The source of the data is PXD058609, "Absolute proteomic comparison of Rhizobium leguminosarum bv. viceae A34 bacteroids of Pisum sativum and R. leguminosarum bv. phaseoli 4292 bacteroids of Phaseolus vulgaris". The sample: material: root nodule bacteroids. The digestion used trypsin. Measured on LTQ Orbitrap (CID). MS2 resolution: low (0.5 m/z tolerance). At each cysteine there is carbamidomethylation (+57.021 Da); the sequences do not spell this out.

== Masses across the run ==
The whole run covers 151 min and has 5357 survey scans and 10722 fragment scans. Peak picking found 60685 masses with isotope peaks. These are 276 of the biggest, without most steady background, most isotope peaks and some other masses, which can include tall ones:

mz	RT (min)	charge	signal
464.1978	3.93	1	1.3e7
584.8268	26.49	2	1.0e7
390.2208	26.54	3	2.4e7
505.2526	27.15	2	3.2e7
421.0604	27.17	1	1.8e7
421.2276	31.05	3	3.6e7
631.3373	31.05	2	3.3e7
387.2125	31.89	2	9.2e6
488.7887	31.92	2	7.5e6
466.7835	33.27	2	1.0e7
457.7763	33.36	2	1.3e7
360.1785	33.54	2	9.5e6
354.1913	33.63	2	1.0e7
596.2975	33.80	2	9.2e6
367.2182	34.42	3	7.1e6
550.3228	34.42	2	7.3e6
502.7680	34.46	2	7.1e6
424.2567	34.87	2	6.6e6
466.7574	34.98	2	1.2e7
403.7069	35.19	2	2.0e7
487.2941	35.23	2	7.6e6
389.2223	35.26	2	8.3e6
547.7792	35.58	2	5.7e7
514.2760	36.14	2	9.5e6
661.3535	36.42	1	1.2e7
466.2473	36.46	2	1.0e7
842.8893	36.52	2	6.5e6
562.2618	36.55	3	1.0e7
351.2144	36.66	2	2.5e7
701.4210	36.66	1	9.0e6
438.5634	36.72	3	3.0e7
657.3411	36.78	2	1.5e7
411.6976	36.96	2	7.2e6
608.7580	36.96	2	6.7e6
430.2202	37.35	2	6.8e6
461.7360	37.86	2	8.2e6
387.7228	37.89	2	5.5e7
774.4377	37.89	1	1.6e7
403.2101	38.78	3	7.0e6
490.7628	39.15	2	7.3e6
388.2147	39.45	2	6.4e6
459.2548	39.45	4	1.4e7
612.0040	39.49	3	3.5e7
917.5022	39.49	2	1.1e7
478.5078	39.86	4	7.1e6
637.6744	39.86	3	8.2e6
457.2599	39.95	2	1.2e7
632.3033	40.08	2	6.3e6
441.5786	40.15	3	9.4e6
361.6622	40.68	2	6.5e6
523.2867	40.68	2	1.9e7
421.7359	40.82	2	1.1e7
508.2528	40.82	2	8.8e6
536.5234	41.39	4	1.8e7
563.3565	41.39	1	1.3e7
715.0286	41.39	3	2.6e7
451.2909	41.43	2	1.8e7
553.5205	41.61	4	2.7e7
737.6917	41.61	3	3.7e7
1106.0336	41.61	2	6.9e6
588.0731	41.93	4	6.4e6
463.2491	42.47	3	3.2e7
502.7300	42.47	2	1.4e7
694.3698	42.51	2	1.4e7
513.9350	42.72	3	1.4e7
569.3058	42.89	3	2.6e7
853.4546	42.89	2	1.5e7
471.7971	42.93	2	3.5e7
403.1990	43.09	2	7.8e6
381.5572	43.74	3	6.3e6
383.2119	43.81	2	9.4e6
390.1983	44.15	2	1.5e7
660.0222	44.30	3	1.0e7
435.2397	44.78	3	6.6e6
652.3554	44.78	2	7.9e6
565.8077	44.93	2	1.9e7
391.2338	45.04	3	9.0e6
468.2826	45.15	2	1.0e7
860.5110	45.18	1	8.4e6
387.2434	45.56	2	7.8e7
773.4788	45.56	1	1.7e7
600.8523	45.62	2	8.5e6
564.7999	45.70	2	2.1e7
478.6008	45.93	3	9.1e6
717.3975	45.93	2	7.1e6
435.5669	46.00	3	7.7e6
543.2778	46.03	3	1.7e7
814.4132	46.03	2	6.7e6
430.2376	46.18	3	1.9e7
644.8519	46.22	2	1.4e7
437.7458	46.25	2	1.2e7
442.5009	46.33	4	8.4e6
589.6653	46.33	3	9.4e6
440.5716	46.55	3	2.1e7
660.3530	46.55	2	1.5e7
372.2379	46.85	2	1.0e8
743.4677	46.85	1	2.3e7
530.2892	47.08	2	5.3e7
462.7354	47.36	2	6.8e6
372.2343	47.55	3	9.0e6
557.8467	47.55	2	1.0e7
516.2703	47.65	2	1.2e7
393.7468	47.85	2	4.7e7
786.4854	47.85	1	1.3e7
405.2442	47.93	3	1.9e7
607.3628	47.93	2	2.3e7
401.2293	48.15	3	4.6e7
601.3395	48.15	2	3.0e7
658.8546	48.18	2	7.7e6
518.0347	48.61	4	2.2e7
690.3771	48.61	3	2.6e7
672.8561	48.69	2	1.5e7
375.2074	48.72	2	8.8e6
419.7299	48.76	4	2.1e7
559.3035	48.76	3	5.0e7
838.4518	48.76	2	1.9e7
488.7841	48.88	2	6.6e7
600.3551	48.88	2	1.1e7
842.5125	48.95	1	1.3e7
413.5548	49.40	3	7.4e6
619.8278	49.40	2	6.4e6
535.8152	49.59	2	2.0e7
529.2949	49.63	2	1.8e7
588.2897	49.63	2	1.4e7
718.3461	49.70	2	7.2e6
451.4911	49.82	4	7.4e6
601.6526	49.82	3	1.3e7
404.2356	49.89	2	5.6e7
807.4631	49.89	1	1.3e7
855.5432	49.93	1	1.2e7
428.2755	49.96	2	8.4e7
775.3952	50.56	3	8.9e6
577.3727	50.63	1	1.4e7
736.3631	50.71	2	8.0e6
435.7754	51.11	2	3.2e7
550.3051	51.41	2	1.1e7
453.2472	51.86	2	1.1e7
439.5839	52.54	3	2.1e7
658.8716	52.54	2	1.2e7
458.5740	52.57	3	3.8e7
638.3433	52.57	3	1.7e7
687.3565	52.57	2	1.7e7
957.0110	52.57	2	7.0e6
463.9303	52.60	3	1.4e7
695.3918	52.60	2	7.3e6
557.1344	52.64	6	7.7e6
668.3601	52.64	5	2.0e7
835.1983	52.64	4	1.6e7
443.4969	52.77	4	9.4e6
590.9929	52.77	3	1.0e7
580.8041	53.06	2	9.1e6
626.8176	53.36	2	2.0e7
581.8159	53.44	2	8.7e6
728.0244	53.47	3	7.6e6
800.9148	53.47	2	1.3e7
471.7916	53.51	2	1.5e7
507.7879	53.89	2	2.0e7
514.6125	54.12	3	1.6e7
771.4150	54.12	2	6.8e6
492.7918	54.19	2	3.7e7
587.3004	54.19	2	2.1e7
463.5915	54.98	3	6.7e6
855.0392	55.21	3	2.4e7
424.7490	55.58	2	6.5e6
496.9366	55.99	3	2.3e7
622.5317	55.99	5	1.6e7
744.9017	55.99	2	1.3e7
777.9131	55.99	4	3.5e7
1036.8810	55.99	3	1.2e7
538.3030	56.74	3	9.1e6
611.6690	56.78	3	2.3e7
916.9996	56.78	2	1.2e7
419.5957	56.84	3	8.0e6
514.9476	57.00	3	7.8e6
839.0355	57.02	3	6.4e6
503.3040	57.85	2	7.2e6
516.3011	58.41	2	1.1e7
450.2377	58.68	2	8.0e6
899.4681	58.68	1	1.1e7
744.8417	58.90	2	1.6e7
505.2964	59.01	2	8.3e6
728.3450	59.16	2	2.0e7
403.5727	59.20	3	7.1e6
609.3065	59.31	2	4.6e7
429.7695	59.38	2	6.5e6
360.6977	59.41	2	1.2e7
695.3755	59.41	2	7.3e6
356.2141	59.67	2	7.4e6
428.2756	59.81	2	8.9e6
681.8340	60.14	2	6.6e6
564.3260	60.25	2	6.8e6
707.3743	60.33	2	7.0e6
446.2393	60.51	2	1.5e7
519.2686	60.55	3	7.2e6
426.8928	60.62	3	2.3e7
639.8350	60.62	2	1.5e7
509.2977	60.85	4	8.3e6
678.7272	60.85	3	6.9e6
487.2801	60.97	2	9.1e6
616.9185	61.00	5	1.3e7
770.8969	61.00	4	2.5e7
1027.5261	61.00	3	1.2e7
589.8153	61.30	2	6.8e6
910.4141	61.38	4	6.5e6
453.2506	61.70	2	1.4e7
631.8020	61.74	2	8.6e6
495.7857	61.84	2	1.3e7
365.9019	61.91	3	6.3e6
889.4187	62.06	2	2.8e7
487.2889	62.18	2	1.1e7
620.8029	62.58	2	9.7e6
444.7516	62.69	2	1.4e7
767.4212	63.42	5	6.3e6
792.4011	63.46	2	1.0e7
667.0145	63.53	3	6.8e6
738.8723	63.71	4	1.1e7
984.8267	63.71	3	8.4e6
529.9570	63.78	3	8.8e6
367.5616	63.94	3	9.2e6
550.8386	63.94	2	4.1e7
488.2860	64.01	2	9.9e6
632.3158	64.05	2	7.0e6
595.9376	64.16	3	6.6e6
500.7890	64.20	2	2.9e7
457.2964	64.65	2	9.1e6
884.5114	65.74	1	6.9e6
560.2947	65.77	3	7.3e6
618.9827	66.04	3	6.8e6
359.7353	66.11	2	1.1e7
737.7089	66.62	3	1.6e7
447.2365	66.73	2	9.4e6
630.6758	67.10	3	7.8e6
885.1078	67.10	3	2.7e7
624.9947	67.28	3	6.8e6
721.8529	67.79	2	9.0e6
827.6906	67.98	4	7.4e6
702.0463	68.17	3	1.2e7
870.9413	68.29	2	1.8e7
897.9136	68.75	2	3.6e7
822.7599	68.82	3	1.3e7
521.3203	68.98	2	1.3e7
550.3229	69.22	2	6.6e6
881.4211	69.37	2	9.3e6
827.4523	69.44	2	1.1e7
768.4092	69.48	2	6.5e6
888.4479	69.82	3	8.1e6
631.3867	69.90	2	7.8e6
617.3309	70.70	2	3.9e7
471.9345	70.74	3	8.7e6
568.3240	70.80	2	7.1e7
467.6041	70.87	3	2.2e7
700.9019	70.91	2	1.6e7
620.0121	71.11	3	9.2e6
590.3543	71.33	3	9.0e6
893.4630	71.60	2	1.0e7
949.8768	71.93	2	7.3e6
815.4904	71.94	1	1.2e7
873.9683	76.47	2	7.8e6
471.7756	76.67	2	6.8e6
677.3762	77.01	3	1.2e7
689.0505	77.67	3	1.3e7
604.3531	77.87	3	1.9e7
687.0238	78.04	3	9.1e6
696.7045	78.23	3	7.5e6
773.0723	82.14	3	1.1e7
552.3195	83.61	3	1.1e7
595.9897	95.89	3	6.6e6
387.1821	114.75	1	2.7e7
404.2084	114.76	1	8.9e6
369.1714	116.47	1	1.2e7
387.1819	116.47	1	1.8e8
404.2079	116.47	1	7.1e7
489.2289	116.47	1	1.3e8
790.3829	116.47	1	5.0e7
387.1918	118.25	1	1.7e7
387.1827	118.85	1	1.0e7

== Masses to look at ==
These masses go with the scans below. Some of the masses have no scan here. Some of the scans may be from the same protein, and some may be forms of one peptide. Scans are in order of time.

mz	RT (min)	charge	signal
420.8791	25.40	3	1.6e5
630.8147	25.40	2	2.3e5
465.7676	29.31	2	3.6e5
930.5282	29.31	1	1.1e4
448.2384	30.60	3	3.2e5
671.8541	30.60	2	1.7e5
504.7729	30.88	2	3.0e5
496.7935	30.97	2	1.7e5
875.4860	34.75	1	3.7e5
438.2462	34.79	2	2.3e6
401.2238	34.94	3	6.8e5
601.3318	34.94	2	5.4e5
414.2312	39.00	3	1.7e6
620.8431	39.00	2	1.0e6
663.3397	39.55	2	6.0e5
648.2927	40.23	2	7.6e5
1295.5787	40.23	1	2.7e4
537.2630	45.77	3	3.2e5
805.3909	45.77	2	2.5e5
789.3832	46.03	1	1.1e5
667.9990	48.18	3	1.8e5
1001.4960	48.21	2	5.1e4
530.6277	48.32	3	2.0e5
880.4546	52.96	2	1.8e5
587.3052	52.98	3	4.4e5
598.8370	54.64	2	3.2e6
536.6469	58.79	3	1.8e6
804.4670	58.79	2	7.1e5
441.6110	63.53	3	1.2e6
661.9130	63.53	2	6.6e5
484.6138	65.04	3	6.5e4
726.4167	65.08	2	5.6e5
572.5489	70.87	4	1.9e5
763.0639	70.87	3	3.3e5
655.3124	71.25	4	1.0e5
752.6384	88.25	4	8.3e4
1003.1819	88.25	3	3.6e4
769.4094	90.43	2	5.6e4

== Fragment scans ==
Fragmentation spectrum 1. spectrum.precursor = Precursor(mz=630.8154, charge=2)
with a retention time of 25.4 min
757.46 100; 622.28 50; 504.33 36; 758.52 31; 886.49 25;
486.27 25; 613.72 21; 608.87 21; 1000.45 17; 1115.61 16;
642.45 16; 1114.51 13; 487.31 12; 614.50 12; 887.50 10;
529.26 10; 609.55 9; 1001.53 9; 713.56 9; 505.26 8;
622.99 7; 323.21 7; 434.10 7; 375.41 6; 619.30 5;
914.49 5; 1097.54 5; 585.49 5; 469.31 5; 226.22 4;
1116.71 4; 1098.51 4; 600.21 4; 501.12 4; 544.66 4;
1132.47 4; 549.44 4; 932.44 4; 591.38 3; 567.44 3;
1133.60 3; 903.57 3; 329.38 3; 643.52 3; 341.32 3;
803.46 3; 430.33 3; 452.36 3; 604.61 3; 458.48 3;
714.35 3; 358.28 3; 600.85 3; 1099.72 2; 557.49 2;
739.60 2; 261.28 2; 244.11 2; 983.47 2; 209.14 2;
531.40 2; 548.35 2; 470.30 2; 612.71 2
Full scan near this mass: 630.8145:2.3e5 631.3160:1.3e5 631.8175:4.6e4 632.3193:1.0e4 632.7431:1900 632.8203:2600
Ions assigned: [(261.28, "y2"), (504.33, "y4"), (619.30, "y5"), (803.46, "y7"), (932.44, "y8"), (329.38, "b3"), (529.26, "b5"), (642.45, "b6"), (757.46, "b7"), (886.49, "b8"), (1000.45, "b9"), (1114.51, "b10"), (244.11, "y2-NH3"), (486.27, "y4-H2O"), (914.49, "y8-H2O"), (983.47, "b9-NH3"), (1097.54, "b10-NH3"), (430.33, "a4"), (622.28, "prec-H2O(2+)"), (505.26, "y4 isotope"), (643.52, "b6 isotope"), (758.52, "b7 isotope"), (887.50, "b8 isotope"), (1001.53, "b9 isotope"), (1098.51, "b10-NH3 isotope")]
Interpretation: TAREALDENNK
Reliability: 99%
Protein: SIMPL domain-containing protein (DLJ82_1545, A0A2Z4YEV7)

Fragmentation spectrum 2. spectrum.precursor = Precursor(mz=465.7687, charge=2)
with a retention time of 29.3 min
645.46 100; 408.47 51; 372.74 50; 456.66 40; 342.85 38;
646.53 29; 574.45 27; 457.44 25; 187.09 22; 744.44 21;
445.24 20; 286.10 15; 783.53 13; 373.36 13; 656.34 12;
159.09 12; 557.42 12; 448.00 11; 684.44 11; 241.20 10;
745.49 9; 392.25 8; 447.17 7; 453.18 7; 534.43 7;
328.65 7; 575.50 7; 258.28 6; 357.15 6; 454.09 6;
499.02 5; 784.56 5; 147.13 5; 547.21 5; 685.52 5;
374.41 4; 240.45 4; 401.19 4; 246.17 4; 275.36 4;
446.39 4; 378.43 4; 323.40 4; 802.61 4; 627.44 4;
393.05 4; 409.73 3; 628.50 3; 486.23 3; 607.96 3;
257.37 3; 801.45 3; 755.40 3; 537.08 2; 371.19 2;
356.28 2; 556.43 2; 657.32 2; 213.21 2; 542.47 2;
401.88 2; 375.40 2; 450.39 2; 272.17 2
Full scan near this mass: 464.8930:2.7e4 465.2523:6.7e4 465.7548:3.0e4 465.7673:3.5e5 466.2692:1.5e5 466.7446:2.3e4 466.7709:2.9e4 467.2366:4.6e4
Ions assigned: [(147.13, "y1"), (275.36, "y2"), (445.24, "y4"), (574.45, "y5"), (645.46, "y6"), (744.44, "y7"), (372.74, "y7(2+)"), (408.47, "y8(2+)"), (187.09, "b2"), (286.10, "b3"), (357.15, "b4"), (486.23, "b5"), (656.34, "b7"), (356.28, "y3-H2O"), (556.43, "y5-H2O"), (627.44, "y6-H2O"), (159.09, "a2"), (557.42, "b6 or y5-NH3"), (456.66, "prec-H2O(2+)"), (446.39, "y4 isotope"), (575.50, "y5 isotope"), (646.53, "y6 isotope"), (657.32, "b7 isotope"), (745.49, "y7 isotope")]
Interpretation: DAVAEAVKK
Reliability: 99%
Protein: SIMPL domain-containing protein (DLJ82_1545, A0A2Z4YEV7)

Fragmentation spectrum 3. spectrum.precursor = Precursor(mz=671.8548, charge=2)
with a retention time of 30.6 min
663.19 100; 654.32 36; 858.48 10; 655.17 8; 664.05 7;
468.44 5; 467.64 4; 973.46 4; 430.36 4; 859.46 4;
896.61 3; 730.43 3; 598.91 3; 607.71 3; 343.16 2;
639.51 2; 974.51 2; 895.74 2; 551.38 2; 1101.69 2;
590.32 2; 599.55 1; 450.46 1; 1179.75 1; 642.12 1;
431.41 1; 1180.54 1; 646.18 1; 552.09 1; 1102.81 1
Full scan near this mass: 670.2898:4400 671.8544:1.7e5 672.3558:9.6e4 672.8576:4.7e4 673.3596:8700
Ions assigned: [(343.16, "y3"), (430.36, "y4"), (730.43, "y7"), (858.48, "y9"), (973.46, "y10"), (468.44, "b4-NH3"), (663.19, "prec-H2O(2+)"), (431.41, "y4 isotope"), (859.46, "y9 isotope"), (974.51, "y10 isotope")]
Interpretation: QIKDGAGNESPVK
Reliability: 99%
Protein: 2',3'-cyclic-nucleotide 2'-phosphodiesterase (cpdB, A0A154I9U2)

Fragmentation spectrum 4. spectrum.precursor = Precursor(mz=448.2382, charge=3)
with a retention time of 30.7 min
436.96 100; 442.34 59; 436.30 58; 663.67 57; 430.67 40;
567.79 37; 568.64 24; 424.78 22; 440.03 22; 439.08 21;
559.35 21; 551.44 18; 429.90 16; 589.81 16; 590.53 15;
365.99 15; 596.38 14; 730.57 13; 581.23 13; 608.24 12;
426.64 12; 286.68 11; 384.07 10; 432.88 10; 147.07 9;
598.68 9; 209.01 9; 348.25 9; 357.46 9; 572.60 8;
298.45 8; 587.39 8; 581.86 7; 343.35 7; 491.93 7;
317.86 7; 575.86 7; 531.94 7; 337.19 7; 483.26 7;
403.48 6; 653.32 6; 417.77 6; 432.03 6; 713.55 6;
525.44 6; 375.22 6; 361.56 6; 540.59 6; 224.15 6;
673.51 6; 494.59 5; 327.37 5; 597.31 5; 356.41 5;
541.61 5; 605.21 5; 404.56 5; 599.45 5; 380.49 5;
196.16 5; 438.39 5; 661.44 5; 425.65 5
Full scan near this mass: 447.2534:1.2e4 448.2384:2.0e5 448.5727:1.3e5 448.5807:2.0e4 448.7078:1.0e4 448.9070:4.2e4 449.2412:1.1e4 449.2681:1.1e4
Ions assigned: [(147.07, "y1"), (343.35, "y3"), (559.35, "y5"), (673.51, "y6"), (337.19, "y6(2+)"), (730.57, "y7"), (365.99, "y7(2+)"), (429.90, "y9(2+)"), (551.44, "y11(2+)"), (608.24, "y12(2+)"), (224.15, "b2-H2O"), (589.81, "b12-H2O(2+)"), (442.34, "prec-H2O(3+)")]
Interpretation: QIKDGAGNESPVK
Reliability: 99%
Protein: 2',3'-cyclic-nucleotide 2'-phosphodiesterase (cpdB, A0A154I9U2)

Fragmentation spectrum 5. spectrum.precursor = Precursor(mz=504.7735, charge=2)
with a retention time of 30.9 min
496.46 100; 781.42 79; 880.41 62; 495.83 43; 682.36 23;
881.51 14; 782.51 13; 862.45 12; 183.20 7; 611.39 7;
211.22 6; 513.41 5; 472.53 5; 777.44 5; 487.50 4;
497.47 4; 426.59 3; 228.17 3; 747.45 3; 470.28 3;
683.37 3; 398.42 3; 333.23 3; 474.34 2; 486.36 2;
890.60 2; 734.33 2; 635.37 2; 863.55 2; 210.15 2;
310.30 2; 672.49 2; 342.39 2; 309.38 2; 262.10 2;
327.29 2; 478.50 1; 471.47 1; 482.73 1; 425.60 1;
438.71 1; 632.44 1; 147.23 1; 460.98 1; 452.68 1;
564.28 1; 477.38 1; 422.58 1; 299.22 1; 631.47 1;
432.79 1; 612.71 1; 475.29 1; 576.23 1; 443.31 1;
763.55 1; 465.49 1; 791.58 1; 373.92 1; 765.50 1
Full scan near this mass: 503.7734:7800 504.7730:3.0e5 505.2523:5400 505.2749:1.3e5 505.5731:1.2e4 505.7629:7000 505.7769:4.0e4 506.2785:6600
Ions assigned: [(333.23, "y3"), (611.39, "y5"), (682.36, "y6"), (781.42, "y7"), (880.41, "y8"), (228.17, "b2"), (398.42, "b4"), (513.41, "b5"), (747.45, "b7"), (862.45, "b8"), (211.22, "b2-NH3"), (495.83, "prec-H2O(2+)"), (683.37, "y6 isotope"), (782.51, "y7 isotope"), (881.51, "y8 isotope")]
Interpretation: KVVADYADK
Reliability: 99%
Protein: 2',3'-cyclic-nucleotide 2'-phosphodiesterase (cpdB, A0A154I9U2)

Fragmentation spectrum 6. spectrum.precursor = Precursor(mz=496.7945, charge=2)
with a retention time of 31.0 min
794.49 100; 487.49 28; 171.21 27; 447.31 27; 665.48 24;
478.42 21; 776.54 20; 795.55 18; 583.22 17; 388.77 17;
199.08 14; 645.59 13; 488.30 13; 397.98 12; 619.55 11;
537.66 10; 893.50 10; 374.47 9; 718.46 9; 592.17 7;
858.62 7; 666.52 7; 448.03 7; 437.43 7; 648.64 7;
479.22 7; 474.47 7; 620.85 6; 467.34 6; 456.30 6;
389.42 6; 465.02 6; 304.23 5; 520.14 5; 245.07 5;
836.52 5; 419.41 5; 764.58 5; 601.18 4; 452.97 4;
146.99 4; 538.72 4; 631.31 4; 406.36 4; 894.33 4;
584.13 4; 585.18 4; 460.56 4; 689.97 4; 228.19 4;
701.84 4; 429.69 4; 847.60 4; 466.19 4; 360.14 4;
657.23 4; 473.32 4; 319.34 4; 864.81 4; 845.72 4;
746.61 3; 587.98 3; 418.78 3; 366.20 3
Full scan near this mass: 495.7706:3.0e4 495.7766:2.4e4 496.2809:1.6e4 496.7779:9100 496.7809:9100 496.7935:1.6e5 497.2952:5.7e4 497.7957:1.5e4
Ions assigned: [(374.47, "y3"), (537.66, "y4"), (665.48, "y5"), (794.49, "y6"), (397.98, "y6(2+)"), (893.50, "y7"), (447.31, "y7(2+)"), (199.08, "b2"), (456.30, "b4"), (619.55, "b5"), (718.46, "b6"), (776.54, "y6-H2O"), (388.77, "y6-H2O(2+)"), (171.21, "a2"), (538.72, "y4 isotope"), (666.52, "y5 isotope"), (795.55, "y6 isotope"), (894.33, "y7 isotope")]
Interpretation: VVEQYVKK
Reliability: 99%
Protein: Single-stranded DNA-binding protein (EHI47_21640, A0A444HUZ8)

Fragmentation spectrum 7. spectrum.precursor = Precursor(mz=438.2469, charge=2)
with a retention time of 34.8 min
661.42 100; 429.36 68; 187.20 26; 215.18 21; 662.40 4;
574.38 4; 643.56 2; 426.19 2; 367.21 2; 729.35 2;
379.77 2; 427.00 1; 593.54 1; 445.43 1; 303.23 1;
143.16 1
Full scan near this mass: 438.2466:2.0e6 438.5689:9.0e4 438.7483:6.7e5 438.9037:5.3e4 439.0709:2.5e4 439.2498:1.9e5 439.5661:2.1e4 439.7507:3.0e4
Ions assigned: [(303.23, "y3"), (574.38, "y6"), (661.42, "y7"), (215.18, "b2"), (643.56, "y7-H2O"), (187.20, "a2"), (429.36, "prec-H2O(2+)"), (662.40, "y7 isotope")]
Interpretation: TLSEAAGVK
Reliability: 99%
Protein: SIMPL domain-containing protein (DLJ82_1545, A0A2Z4YEV7)

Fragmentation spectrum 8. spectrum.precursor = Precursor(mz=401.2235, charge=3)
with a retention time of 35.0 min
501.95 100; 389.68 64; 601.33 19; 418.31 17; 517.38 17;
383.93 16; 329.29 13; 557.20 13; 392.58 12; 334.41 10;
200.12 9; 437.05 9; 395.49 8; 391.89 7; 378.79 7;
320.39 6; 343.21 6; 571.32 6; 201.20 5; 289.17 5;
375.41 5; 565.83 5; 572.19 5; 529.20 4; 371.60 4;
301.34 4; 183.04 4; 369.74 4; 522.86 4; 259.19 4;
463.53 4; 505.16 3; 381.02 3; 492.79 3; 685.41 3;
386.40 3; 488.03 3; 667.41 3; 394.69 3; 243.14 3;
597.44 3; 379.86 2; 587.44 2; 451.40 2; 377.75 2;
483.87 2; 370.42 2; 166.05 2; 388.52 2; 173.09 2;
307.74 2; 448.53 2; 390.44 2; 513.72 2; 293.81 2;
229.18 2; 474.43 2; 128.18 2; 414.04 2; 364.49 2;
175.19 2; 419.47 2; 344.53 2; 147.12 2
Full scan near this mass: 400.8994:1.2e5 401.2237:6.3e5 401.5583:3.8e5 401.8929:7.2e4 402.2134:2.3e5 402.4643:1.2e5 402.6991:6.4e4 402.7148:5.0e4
Ions assigned: [(289.17, "y3"), (418.31, "y4"), (517.38, "y5"), (259.19, "y5(2+)"), (451.40, "y8(2+)"), (501.95, "y9(2+)"), (565.83, "y10(2+)"), (200.12, "b2"), (685.41, "b6"), (392.58, "b7(2+)"), (334.41, "b6-H2O(2+)"), (383.93, "b7-H2O(2+)"), (557.20, "y10-H2O(2+) or y10-NH3(2+)"), (419.47, "y4 isotope")]
Interpretation: AQTRDIVEAAK
Reliability: 99%
Protein: 2',3'-cyclic-nucleotide 2'-phosphodiesterase (cpdB, A0A154I9U2)

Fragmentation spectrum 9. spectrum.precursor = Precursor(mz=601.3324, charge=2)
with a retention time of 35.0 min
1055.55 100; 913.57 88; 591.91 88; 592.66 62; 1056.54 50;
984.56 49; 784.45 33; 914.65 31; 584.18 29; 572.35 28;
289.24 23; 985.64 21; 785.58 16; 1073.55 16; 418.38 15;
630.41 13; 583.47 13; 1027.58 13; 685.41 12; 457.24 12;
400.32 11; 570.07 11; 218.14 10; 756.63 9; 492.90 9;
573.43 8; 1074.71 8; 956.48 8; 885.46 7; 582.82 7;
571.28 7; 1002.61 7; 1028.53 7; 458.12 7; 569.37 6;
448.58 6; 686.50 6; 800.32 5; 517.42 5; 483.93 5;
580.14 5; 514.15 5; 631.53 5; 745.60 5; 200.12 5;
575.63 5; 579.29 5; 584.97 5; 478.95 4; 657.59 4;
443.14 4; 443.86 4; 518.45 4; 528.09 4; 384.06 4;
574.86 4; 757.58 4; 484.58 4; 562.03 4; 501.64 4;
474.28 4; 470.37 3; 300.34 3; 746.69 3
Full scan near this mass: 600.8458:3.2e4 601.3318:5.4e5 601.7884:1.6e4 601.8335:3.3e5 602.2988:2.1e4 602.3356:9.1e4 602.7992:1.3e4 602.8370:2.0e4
Same neutral mass as scan 8, at another charge and at about the same time. The peaks in common include that scan's b2, b6, y3, y4 and y5.
Ions assigned: [(218.14, "y2"), (289.24, "y3"), (418.38, "y4"), (517.42, "y5"), (630.41, "y6"), (745.60, "y7"), (1002.61, "y9"), (200.12, "b2"), (457.24, "b4"), (572.35, "b5"), (685.41, "b6"), (784.45, "b7"), (913.57, "b8"), (984.56, "b9"), (1055.55, "b10"), (400.32, "y4-H2O"), (1027.58, "a10"), (492.90, "b9(2+) or y9-H2O(2+)"), (591.91, "prec-H2O(2+)"), (573.43, "b5 isotope"), (631.53, "y6 isotope"), (686.50, "b6 isotope"), (785.58, "b7 isotope"), (914.65, "b8 isotope"), (985.64, "b9 isotope"), (1056.54, "b10 isotope")]
Interpretation: AQTRDIVEAAK
Reliability: 99%
Protein: 2',3'-cyclic-nucleotide 2'-phosphodiesterase (cpdB, A0A154I9U2)

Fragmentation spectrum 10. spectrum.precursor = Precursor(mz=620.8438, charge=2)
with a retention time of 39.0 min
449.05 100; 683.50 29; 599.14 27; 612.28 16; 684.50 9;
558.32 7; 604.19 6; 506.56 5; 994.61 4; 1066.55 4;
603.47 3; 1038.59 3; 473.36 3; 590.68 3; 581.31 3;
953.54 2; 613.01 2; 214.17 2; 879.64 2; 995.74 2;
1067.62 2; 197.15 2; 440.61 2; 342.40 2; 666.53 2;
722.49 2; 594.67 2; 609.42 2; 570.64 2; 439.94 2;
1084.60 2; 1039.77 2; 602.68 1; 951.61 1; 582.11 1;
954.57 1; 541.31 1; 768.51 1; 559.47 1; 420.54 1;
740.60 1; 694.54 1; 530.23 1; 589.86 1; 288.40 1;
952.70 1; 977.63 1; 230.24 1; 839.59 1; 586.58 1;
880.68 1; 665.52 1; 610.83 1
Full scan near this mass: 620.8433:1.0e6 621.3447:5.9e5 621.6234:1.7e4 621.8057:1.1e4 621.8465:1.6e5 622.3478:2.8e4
Ions assigned: [(473.36, "y4"), (683.50, "y6"), (449.05, "y8(2+)"), (506.56, "y9(2+)"), (558.32, "b5"), (953.54, "b9"), (1066.55, "b10"), (879.64, "y8-NH3"), (994.61, "y9-NH3"), (1038.59, "a10"), (559.47, "b5 isotope"), (684.50, "y6 isotope"), (880.68, "y8-NH3 isotope"), (954.57, "b9 isotope"), (995.74, "y9-NH3 isotope"), (1067.62, "b10 isotope")]
Interpretation: TQDGRPIANLR
Reliability: 70%
Could also be: TQDGRPIANIR (confidence 30%)
I/L variants: identical fragment masses.
Protein: Single-stranded DNA-binding protein (EHI47_21640, A0A444HUZ8)

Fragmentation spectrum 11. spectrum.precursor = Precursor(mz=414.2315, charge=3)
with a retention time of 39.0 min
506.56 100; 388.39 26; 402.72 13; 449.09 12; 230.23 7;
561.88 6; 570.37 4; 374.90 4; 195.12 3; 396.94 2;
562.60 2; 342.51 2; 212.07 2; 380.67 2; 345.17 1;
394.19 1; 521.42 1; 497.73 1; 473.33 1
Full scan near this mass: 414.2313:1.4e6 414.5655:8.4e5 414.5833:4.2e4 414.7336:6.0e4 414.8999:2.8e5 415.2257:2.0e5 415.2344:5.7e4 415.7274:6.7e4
Ions assigned: [(449.09, "y8(2+)"), (506.56, "y9(2+)"), (570.37, "y10(2+)"), (230.23, "b2")]
Interpretation: TQDGRPIANLR
Reliability: 70%
Could also be: TQDGRPIANIR (confidence 30%)
I/L variants: identical fragment masses.
Protein: Single-stranded DNA-binding protein (EHI47_21640, A0A444HUZ8)

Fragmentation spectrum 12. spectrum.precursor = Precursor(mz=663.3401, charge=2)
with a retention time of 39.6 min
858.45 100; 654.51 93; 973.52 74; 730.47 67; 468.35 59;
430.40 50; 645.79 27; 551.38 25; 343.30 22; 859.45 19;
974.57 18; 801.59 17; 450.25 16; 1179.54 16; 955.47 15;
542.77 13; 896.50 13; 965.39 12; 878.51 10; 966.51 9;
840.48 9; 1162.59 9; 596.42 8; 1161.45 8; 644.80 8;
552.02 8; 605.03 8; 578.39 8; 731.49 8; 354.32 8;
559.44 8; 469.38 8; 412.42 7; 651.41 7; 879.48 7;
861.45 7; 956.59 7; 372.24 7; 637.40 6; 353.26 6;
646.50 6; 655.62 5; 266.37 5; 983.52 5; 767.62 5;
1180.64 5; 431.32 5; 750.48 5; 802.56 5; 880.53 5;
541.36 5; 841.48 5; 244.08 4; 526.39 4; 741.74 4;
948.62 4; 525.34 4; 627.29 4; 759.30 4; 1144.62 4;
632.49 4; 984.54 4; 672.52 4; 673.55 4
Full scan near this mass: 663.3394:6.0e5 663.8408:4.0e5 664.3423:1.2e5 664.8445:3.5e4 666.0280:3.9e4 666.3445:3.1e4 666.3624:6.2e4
Relative to scan 4, the neutral mass is about 17.03 Da lighter. The peaks in common include that scan's y3, y5, y7 and y11(2+).
Ions assigned: [(343.30, "y3"), (430.40, "y4"), (559.44, "y5"), (730.47, "y7"), (801.59, "y8"), (858.45, "y9"), (973.52, "y10"), (551.38, "y11(2+)"), (353.26, "b3"), (468.35, "b4"), (525.34, "b5"), (596.42, "b6"), (896.50, "b9"), (983.52, "b10"), (1179.54, "b12"), (412.42, "y4-H2O"), (541.36, "y5-H2O"), (840.48, "y9-H2O"), (450.25, "b4-H2O"), (578.39, "b6-H2O"), (750.48, "b8-NH3"), (878.51, "b9-H2O"), (1162.59, "b12-NH3"), (955.47, "y10-H2O or a10"), (654.51, "prec-H2O(2+)"), (431.32, "y4 isotope"), (469.38, "b4 isotope"), (731.49, "y7 isotope"), (802.56, "y8 isotope"), (859.45, "y9 isotope"), (974.57, "y10 isotope"), (984.54, "b10 isotope"), (1180.64, "b12 isotope")]
Interpretation: (-17.03)-QIKDGAGNESPVK
Reliability: 99%
Protein: 2',3'-cyclic-nucleotide 2'-phosphodiesterase (cpdB, A0A154I9U2)

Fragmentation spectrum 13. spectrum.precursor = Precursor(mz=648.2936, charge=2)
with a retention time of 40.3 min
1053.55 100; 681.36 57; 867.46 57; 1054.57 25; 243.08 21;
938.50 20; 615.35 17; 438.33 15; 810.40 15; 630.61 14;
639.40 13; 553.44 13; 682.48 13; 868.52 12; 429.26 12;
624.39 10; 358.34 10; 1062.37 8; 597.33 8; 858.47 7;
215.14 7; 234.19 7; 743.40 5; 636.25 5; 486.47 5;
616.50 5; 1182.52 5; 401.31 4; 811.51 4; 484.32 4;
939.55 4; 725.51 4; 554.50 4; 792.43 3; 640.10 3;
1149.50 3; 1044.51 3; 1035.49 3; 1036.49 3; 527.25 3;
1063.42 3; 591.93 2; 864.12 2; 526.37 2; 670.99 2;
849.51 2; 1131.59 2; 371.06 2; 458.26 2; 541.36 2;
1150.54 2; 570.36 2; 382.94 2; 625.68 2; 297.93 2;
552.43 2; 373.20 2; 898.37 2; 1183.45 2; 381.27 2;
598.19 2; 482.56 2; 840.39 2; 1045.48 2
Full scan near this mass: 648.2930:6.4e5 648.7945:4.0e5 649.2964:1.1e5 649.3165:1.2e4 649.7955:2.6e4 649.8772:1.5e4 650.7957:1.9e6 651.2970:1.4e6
Ions assigned: [(234.19, "y2"), (381.27, "y3"), (438.33, "y4"), (553.44, "y5"), (624.39, "y6"), (681.36, "y7"), (810.40, "y8"), (867.46, "y9"), (938.50, "y10"), (1053.55, "y11"), (527.25, "y11(2+)"), (1182.52, "y12"), (591.93, "y12(2+)"), (243.08, "b2"), (358.34, "b3"), (429.26, "b4"), (615.35, "b6"), (743.40, "b8"), (858.47, "b9"), (1062.37, "b11"), (1149.50, "b12"), (792.43, "y8-H2O"), (849.51, "y9-H2O"), (1035.49, "y11-H2O"), (597.33, "b6-H2O"), (725.51, "b8-H2O"), (840.39, "b9-H2O"), (1044.51, "b11-H2O"), (1131.59, "b12-H2O"), (215.14, "a2"), (401.31, "a4"), (458.26, "a5"), (639.40, "prec-H2O(2+)"), (554.50, "y5 isotope"), (598.19, "b6-H2O isotope"), (616.50, "b6 isotope"), (682.48, "y7 isotope"), (811.51, "y8 isotope"), (868.52, "y9 isotope"), (939.55, "y10 isotope"), (1054.57, "y11 isotope"), (1063.42, "b11 isotope"), (1150.54, "b12 isotope"), (1183.45, "y12 isotope")]
Interpretation: IEDAGEGADGFSK
Reliability: 99%
Protein: 2',3'-cyclic-nucleotide 2'-phosphodiesterase (cpdB, A0A154I9U2)

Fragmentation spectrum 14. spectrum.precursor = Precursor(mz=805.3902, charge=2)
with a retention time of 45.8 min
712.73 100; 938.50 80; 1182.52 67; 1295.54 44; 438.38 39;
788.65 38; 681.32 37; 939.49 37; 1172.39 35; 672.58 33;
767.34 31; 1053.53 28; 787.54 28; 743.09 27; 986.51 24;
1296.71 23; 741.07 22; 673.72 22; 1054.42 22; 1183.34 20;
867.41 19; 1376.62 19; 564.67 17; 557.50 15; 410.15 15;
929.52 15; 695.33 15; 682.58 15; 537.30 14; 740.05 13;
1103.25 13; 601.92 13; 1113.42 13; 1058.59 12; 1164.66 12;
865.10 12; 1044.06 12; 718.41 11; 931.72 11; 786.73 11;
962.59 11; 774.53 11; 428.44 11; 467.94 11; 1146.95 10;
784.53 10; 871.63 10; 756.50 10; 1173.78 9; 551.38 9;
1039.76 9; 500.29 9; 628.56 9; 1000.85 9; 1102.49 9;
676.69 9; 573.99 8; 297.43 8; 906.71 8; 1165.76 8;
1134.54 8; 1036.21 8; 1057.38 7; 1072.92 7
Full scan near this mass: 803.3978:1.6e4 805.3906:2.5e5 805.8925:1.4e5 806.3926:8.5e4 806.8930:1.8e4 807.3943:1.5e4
Relative to scan 13, this peptide measures about 314.19 Da heavier. Recurring here: that scan's y4, y7, y9, y10, y11 and y12. Moved by the same mass: that scan's b2 to 557.50 (b5 here), b3 to 672.58 (b6 here), b6 to 929.52 (b9 here), b8 to 1057.38 (b11 here), b9 to 1172.39 (b12 here).
Ions assigned: [(438.38, "y4"), (681.32, "y7"), (867.41, "y9"), (938.50, "y10"), (1053.53, "y11"), (1182.52, "y12"), (1295.54, "y13"), (712.73, "y14(2+)"), (428.44, "b4"), (557.50, "b5"), (672.58, "b6"), (929.52, "b9"), (986.51, "b10"), (1057.38, "b11"), (1172.39, "b12"), (1376.62, "b14"), (1036.21, "y11-NH3"), (939.49, "y10 isotope"), (1054.42, "y11 isotope"), (1183.34, "y12 isotope"), (1296.71, "y13 isotope")]
Interpretation: SVKIEDAGEGADGFSK
Reliability: 99%
Protein: 2',3'-cyclic-nucleotide 2'-phosphodiesterase (cpdB, A0A154I9U2)

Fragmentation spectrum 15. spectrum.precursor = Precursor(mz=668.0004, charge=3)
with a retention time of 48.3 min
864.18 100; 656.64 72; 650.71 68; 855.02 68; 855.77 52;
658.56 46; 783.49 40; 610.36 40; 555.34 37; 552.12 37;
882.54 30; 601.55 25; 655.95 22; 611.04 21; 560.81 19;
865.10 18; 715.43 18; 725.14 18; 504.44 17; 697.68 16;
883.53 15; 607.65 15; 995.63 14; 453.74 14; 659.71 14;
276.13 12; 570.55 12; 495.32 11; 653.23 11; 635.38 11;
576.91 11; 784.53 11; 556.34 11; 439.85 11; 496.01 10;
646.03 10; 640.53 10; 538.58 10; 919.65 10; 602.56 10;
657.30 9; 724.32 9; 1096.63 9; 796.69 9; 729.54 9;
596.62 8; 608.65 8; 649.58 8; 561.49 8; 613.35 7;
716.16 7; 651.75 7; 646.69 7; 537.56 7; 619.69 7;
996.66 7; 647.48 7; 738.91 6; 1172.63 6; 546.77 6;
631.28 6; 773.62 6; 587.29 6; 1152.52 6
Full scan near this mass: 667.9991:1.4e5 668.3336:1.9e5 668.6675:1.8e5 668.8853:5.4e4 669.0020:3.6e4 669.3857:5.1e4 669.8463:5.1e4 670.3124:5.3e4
Ions assigned: [(555.34, "y5"), (783.49, "y7"), (882.54, "y8"), (995.63, "y9"), (1096.63, "y10"), (646.03, "y12(2+)"), (538.58, "y15(3+)"), (864.18, "y17(2+)"), (276.13, "b2"), (453.74, "b9(2+)"), (504.44, "b10(2+)"), (560.81, "b11(2+)"), (610.36, "b12(2+)"), (724.32, "b14(2+)"), (495.32, "b10-H2O(2+)"), (601.55, "b12-H2O(2+)"), (715.43, "b14-H2O(2+)"), (556.34, "y5 isotope"), (784.53, "y7 isotope"), (883.53, "y8 isotope"), (996.66, "y9 isotope")]
Interpretation: FQGGHNAGHTLVIDGTSYK
Reliability: 90%
Protein: Adenylosuccinate synthetase (purA, A0A2Z4YF44)

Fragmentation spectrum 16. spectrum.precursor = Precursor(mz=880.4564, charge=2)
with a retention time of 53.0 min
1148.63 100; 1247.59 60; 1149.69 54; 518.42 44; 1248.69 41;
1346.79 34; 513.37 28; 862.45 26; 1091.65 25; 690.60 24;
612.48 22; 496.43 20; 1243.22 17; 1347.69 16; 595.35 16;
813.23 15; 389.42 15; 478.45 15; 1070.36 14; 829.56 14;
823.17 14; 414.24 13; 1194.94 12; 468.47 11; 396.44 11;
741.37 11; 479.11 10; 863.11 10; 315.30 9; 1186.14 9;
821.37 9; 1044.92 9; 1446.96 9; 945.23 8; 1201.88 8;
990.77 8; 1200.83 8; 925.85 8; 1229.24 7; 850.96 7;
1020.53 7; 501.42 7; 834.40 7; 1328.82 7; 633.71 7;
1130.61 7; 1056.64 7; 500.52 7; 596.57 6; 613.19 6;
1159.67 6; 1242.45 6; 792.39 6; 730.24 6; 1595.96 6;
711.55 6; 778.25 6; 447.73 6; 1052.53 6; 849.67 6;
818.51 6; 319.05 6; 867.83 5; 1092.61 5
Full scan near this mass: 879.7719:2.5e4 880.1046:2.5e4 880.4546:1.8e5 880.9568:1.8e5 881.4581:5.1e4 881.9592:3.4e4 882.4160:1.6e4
Ions assigned: [(389.42, "y4"), (518.42, "y5"), (690.60, "y7"), (1091.65, "y10"), (1148.63, "y11"), (1247.59, "y12"), (1346.79, "y13"), (315.30, "b3"), (414.24, "b4"), (513.37, "b5"), (612.48, "b6"), (500.52, "y5-H2O"), (501.42, "y5-NH3"), (1130.61, "y11-H2O"), (1328.82, "y13-H2O"), (396.44, "b4-H2O"), (496.43, "b5-NH3"), (595.35, "b6-NH3"), (1052.53, "b10-H2O"), (1595.96, "b16-H2O"), (1092.61, "y10 isotope"), (1149.69, "y11 isotope"), (1248.69, "y12 isotope"), (1347.69, "y13 isotope")]
Interpretation: TNVVVVGSQWGDEGKGK
Reliability: 99%
Protein: Adenylosuccinate synthetase (purA, A0A2Z4YF44)

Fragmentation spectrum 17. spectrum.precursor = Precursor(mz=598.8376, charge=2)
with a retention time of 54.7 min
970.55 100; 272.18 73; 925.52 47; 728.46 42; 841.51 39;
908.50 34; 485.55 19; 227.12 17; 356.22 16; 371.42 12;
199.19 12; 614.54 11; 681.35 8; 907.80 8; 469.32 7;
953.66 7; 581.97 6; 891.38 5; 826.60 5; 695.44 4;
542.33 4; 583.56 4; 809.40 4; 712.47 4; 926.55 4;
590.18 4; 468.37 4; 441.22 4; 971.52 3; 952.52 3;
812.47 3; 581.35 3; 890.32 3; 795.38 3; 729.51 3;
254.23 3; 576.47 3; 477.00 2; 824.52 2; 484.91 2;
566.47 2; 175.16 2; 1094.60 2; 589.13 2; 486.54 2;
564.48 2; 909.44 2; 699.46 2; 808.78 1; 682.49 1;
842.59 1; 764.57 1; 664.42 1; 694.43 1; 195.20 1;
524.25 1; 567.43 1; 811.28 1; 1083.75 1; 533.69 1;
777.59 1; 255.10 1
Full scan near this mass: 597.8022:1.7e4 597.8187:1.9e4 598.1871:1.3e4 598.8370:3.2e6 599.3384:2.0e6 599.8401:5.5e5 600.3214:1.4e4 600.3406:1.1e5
Ions assigned: [(175.16, "y1"), (272.18, "y2"), (371.42, "y3"), (485.55, "y4"), (614.54, "y5"), (728.46, "y6"), (841.51, "y7"), (970.55, "y8"), (542.33, "y9(2+)"), (227.12, "b2"), (356.22, "b3"), (469.32, "b4"), (583.56, "b5"), (712.47, "b6"), (826.60, "b7"), (925.52, "b8"), (254.23, "y2-H2O"), (468.37, "y4-NH3"), (824.52, "y7-NH3"), (952.52, "y8-H2O"), (953.66, "y8-NH3"), (566.47, "b5-NH3"), (695.44, "b6-NH3"), (809.40, "b7-NH3"), (908.50, "b8-NH3"), (199.19, "a2"), (441.22, "a4"), (486.54, "y4 isotope"), (729.51, "y6 isotope"), (842.59, "y7 isotope"), (909.44, "b8-NH3 isotope"), (926.55, "b8 isotope"), (971.52, "y8 isotope")]
Interpretation: IIEINENVPR
Reliability: 70%
Could also be: ILEINENVPR (confidence 30%)
I/L variants: identical fragment masses.
Protein: SIMPL domain-containing protein (DLJ82_1545, A0A2Z4YEV7)

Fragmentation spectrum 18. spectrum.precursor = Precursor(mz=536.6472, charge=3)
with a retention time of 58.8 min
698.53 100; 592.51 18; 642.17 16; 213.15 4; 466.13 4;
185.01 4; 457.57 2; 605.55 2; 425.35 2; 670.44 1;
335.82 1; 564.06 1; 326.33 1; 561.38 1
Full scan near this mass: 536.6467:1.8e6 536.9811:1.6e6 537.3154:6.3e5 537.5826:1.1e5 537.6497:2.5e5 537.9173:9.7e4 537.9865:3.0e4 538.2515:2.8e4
Ions assigned: [(592.51, "y11(2+)"), (642.17, "y12(2+)"), (698.53, "y13(2+)"), (466.13, "y13(3+)"), (213.15, "b2"), (326.33, "b3"), (425.35, "b4"), (185.01, "a2")]
Interpretation: VILVGNVGADPEIRR
Reliability: 90%
Protein: Single-stranded DNA-binding protein (EHI47_21640, A0A444HUZ8)

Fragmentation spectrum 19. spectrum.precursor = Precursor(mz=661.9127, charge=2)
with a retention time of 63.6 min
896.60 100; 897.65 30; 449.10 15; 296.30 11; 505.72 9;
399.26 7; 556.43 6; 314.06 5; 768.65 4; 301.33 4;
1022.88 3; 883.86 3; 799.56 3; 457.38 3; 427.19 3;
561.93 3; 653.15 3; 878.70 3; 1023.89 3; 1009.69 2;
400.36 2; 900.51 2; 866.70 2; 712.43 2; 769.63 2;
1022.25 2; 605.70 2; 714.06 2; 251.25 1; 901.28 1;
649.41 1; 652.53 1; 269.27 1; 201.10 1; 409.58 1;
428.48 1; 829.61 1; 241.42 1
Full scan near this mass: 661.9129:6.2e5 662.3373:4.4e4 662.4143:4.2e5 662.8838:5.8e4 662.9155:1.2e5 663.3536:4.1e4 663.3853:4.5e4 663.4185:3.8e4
Ions assigned: [(301.33, "y3"), (457.38, "y4"), (556.43, "y5"), (712.43, "y7"), (799.56, "y8"), (896.60, "y9"), (449.10, "y9(2+)"), (1009.69, "y10"), (505.72, "y10(2+)"), (561.93, "y11(2+)"), (427.19, "b4"), (866.70, "b9"), (1022.88, "b10"), (878.70, "y9-H2O"), (296.30, "b3-H2O"), (399.26, "a4"), (653.15, "prec-H2O(2+)"), (897.65, "y9 isotope")]
Interpretation: LSLLPSGVVRPGK
Reliability: 99%
Protein: Adenylosuccinate synthetase (purA, A0A2Z4YF44)

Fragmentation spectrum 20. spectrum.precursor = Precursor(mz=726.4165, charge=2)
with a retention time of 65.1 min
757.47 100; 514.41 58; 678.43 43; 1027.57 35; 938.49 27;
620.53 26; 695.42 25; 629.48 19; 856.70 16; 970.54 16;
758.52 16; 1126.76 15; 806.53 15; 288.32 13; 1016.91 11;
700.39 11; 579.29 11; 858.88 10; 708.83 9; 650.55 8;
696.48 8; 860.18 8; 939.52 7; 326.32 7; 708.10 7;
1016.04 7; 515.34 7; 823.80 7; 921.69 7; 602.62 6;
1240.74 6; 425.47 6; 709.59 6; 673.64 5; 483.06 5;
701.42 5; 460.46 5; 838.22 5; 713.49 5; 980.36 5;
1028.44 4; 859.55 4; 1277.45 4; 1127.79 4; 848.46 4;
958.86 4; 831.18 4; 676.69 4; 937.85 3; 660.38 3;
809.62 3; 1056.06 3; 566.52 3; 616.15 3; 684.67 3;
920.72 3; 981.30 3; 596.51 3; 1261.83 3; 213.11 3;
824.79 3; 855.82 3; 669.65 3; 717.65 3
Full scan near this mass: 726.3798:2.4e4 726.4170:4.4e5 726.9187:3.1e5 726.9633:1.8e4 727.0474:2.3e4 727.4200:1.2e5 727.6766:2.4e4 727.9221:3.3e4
Relative to scan 18, the neutral mass is about 156.10 Da lighter. Recurring here: that scan's b2, b3 and b4. Shifted by that mass, divided by the ion's charge: scan 18's y13(2+) to 620.53 (y12(2+) here).
Ions assigned: [(288.32, "y2"), (514.41, "y4"), (629.48, "y5"), (700.39, "y6"), (757.47, "y7"), (856.70, "y8"), (970.54, "y9"), (1027.57, "y10"), (1126.76, "y11"), (620.53, "y12(2+)"), (213.11, "b2"), (326.32, "b3"), (425.47, "b4"), (596.51, "b6"), (695.42, "b7"), (938.49, "b10"), (579.29, "b6-NH3"), (678.43, "b7-NH3"), (806.53, "b9-NH3"), (920.72, "b10-H2O"), (717.65, "prec-H2O(2+)"), (515.34, "y4 isotope"), (696.48, "b7 isotope"), (701.42, "y6 isotope"), (758.52, "y7 isotope"), (939.52, "b10 isotope"), (1028.44, "y10 isotope"), (1127.79, "y11 isotope")]
Interpretation: VILVGNVGADPEIR
Reliability: 99%
Protein: Single-stranded DNA-binding protein (EHI47_21640, A0A444HUZ8)

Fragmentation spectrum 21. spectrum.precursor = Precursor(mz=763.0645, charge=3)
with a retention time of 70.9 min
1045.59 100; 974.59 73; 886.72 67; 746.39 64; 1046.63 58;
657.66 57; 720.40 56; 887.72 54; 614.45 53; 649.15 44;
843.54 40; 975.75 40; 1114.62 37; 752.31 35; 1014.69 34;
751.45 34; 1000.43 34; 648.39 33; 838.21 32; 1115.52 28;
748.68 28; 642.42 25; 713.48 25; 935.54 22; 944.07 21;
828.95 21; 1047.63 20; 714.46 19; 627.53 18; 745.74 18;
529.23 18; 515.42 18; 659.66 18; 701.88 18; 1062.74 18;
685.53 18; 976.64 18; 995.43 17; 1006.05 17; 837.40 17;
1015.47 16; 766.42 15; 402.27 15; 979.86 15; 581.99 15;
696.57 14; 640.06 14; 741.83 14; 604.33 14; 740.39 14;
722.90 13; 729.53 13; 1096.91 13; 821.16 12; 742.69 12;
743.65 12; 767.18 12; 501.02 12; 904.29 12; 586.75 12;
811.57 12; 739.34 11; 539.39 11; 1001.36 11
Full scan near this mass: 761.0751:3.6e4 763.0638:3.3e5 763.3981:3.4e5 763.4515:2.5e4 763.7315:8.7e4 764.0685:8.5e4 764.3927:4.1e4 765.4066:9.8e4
Against scan 1, the neutral mass is about 1026.56 Da heavier. The peaks in common include scan 1's b5, b6, b9 and b10.
Ions assigned: [(402.27, "y4"), (515.42, "y5"), (614.45, "y6"), (729.53, "y7"), (843.54, "y8"), (974.59, "y9"), (1045.59, "y10"), (529.23, "b5"), (642.42, "b6"), (1000.43, "b9"), (501.02, "b9(2+)"), (1114.62, "b10"), (657.66, "b12(2+)"), (722.90, "b13(2+)"), (837.40, "b15(2+)"), (1014.69, "b19(2+)"), (740.39, "b7-NH3"), (975.75, "y9 isotope"), (1001.36, "b9 isotope"), (1046.63, "y10 isotope"), (1115.52, "b10 isotope")]
Interpretation: TAREALDENNKAMNDVLAALK
Reliability: 99%
Protein: SIMPL domain-containing protein (DLJ82_1545, A0A2Z4YEV7)

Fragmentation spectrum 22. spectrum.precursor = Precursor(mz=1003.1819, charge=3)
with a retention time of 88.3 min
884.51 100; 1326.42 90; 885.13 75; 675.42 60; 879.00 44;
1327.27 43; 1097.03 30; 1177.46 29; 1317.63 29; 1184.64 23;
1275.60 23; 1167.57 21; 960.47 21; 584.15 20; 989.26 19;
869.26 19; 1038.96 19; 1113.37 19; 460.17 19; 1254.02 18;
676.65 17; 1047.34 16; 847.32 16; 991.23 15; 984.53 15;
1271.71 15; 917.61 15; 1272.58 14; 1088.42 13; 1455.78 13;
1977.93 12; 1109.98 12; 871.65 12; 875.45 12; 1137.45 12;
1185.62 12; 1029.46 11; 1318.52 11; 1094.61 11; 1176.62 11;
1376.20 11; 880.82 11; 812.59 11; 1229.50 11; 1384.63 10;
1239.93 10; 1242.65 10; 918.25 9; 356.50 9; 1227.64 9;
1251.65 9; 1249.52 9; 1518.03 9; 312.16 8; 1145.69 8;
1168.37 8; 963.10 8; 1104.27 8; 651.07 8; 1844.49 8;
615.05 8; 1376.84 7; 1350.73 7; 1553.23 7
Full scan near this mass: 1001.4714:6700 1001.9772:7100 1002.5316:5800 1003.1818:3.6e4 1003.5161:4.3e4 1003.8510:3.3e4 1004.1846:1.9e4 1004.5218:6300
Ions assigned: [(460.17, "y4"), (675.42, "y7"), (960.47, "y10"), (1047.34, "y11"), (1184.64, "y12"), (1271.71, "y13"), (1384.63, "y14"), (1455.78, "y15"), (1176.62, "y24(2+)"), (1326.42, "y27(2+)"), (884.51, "y27(3+)"), (1376.20, "y28(2+)"), (917.61, "y28(3+)"), (984.53, "b9"), (1227.64, "b12"), (812.59, "b16(2+)"), (869.26, "b17(2+)"), (1109.98, "b22(2+)"), (1029.46, "y11-H2O"), (1094.61, "b11-H2O"), (1185.62, "y12 isotope"), (1272.58, "y13 isotope")]
Interpretation: AWVPAMKEAGADIVIALSHSGIDGSAPSEK
Reliability: 90%
Protein: 2',3'-cyclic-nucleotide 2'-phosphodiesterase (cpdB, A0A154I9U2)

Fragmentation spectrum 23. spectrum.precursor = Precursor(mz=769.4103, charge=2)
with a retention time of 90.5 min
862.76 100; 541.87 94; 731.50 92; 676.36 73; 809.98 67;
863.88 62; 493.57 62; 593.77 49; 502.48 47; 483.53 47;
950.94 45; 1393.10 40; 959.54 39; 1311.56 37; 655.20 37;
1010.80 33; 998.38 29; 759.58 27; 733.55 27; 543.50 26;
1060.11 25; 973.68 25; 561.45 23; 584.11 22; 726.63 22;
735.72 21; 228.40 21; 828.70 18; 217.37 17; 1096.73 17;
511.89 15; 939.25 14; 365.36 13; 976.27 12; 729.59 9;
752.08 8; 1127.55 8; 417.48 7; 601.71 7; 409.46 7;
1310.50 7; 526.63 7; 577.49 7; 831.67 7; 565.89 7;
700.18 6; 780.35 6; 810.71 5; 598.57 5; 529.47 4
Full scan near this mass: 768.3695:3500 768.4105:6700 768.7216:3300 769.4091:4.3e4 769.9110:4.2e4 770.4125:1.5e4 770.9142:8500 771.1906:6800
Ions assigned: [(365.36, "y3"), (862.76, "y7"), (1096.73, "y9"), (1310.50, "y11"), (228.40, "b2"), (529.47, "b5"), (959.54, "b8"), (561.45, "y5-H2O"), (676.36, "y6 or b6"), (863.88, "y7 isotope")]
Interpretation: VQVDSFWPTLFAK
Reliability: 98%
Protein: 60S acidic ribosomal protein P1 (PHAVU_005G104700g, V7BXT2, Phaseolus vulgaris)

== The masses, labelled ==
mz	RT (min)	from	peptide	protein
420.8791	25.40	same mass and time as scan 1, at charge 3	TAREALDENNK	SIMPL domain-containing protein (A0A2Z4YEV7)
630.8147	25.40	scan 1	TAREALDENNK	SIMPL domain-containing protein (A0A2Z4YEV7)
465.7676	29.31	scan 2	DAVAEAVKK	SIMPL domain-containing protein (A0A2Z4YEV7)
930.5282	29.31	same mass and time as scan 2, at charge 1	DAVAEAVKK	SIMPL domain-containing protein (A0A2Z4YEV7)
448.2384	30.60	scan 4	QIKDGAGNESPVK	cpdB
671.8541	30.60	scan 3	QIKDGAGNESPVK	cpdB
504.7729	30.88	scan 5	KVVADYADK	cpdB
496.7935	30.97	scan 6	VVEQYVKK	Single-stranded DNA-binding protein (A0A444HUZ8)
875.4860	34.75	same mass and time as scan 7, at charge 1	TLSEAAGVK	SIMPL domain-containing protein (A0A2Z4YEV7)
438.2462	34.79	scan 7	TLSEAAGVK	SIMPL domain-containing protein (A0A2Z4YEV7)
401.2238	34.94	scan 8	AQTRDIVEAAK	cpdB
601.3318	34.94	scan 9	AQTRDIVEAAK	cpdB
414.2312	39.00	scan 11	TQDGRPIANLR (I or L uncertain)	Single-stranded DNA-binding protein (A0A444HUZ8)
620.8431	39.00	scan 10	TQDGRPIANLR (I or L uncertain)	Single-stranded DNA-binding protein (A0A444HUZ8)
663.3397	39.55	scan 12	(-17.03)-QIKDGAGNESPVK	cpdB
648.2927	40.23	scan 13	IEDAGEGADGFSK	cpdB
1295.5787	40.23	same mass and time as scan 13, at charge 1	IEDAGEGADGFSK	cpdB
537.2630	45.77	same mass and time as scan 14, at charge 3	SVKIEDAGEGADGFSK	cpdB
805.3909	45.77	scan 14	SVKIEDAGEGADGFSK	cpdB
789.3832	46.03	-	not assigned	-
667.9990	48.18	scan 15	FQGGHNAGHTLVIDGTSYK	purA
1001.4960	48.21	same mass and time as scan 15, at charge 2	FQGGHNAGHTLVIDGTSYK	purA
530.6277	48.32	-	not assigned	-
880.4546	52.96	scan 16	TNVVVVGSQWGDEGKGK	purA
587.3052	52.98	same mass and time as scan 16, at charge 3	TNVVVVGSQWGDEGKGK	purA
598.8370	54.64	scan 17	IIEINENVPR (I or L uncertain)	SIMPL domain-containing protein (A0A2Z4YEV7)
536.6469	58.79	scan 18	VILVGNVGADPEIRR	Single-stranded DNA-binding protein (A0A444HUZ8)
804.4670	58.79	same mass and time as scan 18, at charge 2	VILVGNVGADPEIRR	Single-stranded DNA-binding protein (A0A444HUZ8)
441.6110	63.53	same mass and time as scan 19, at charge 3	LSLLPSGVVRPGK	purA
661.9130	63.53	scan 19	LSLLPSGVVRPGK	purA
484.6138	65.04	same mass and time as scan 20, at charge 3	VILVGNVGADPEIR	Single-stranded DNA-binding protein (A0A444HUZ8)
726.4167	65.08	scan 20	VILVGNVGADPEIR	Single-stranded DNA-binding protein (A0A444HUZ8)
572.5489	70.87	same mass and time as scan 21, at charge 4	TAREALDENNKAMNDVLAALK	SIMPL domain-containing protein (A0A2Z4YEV7)
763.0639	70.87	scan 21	TAREALDENNKAMNDVLAALK	SIMPL domain-containing protein (A0A2Z4YEV7)
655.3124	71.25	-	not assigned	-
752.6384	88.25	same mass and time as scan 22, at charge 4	AWVPAMKEAGADIVIALSHSGIDGSAPSEK	cpdB
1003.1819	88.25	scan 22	AWVPAMKEAGADIVIALSHSGIDGSAPSEK	cpdB
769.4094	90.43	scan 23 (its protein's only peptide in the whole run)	VQVDSFWPTLFAK	60S acidic ribosomal protein P1 (V7BXT2) (rests on one peptide)

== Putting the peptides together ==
- Scans 1, 2, 7, 17 and 21: 5 peptides of SIMPL domain-containing protein (DLJ82_1545, A0A2Z4YEV7). These scans cover residues 64-84, 173-181, 184-192 and 196-205 of its 246 residues.
- Scans 3, 4, 5, 8, 9, 12, 13, 14 and 22: 6 peptides of 2',3'-cyclic-nucleotide 2'-phosphodiesterase (cpdB, A0A154I9U2). These scans cover residues 186-198, 221-261, 355-363 and 642-657 of its 662 residues.
- Scans 6, 10, 11, 18 and 20: 4 peptides of Single-stranded DNA-binding protein (EHI47_21640, A0A444HUZ8). These scans cover residues 8-33 and 67-74 of its 170 residues.
- Scans 15, 16 and 19: 3 peptides of Adenylosuccinate synthetase (purA, A0A2Z4YF44). These scans cover residues 2-18 and 33-64 of its 432 residues.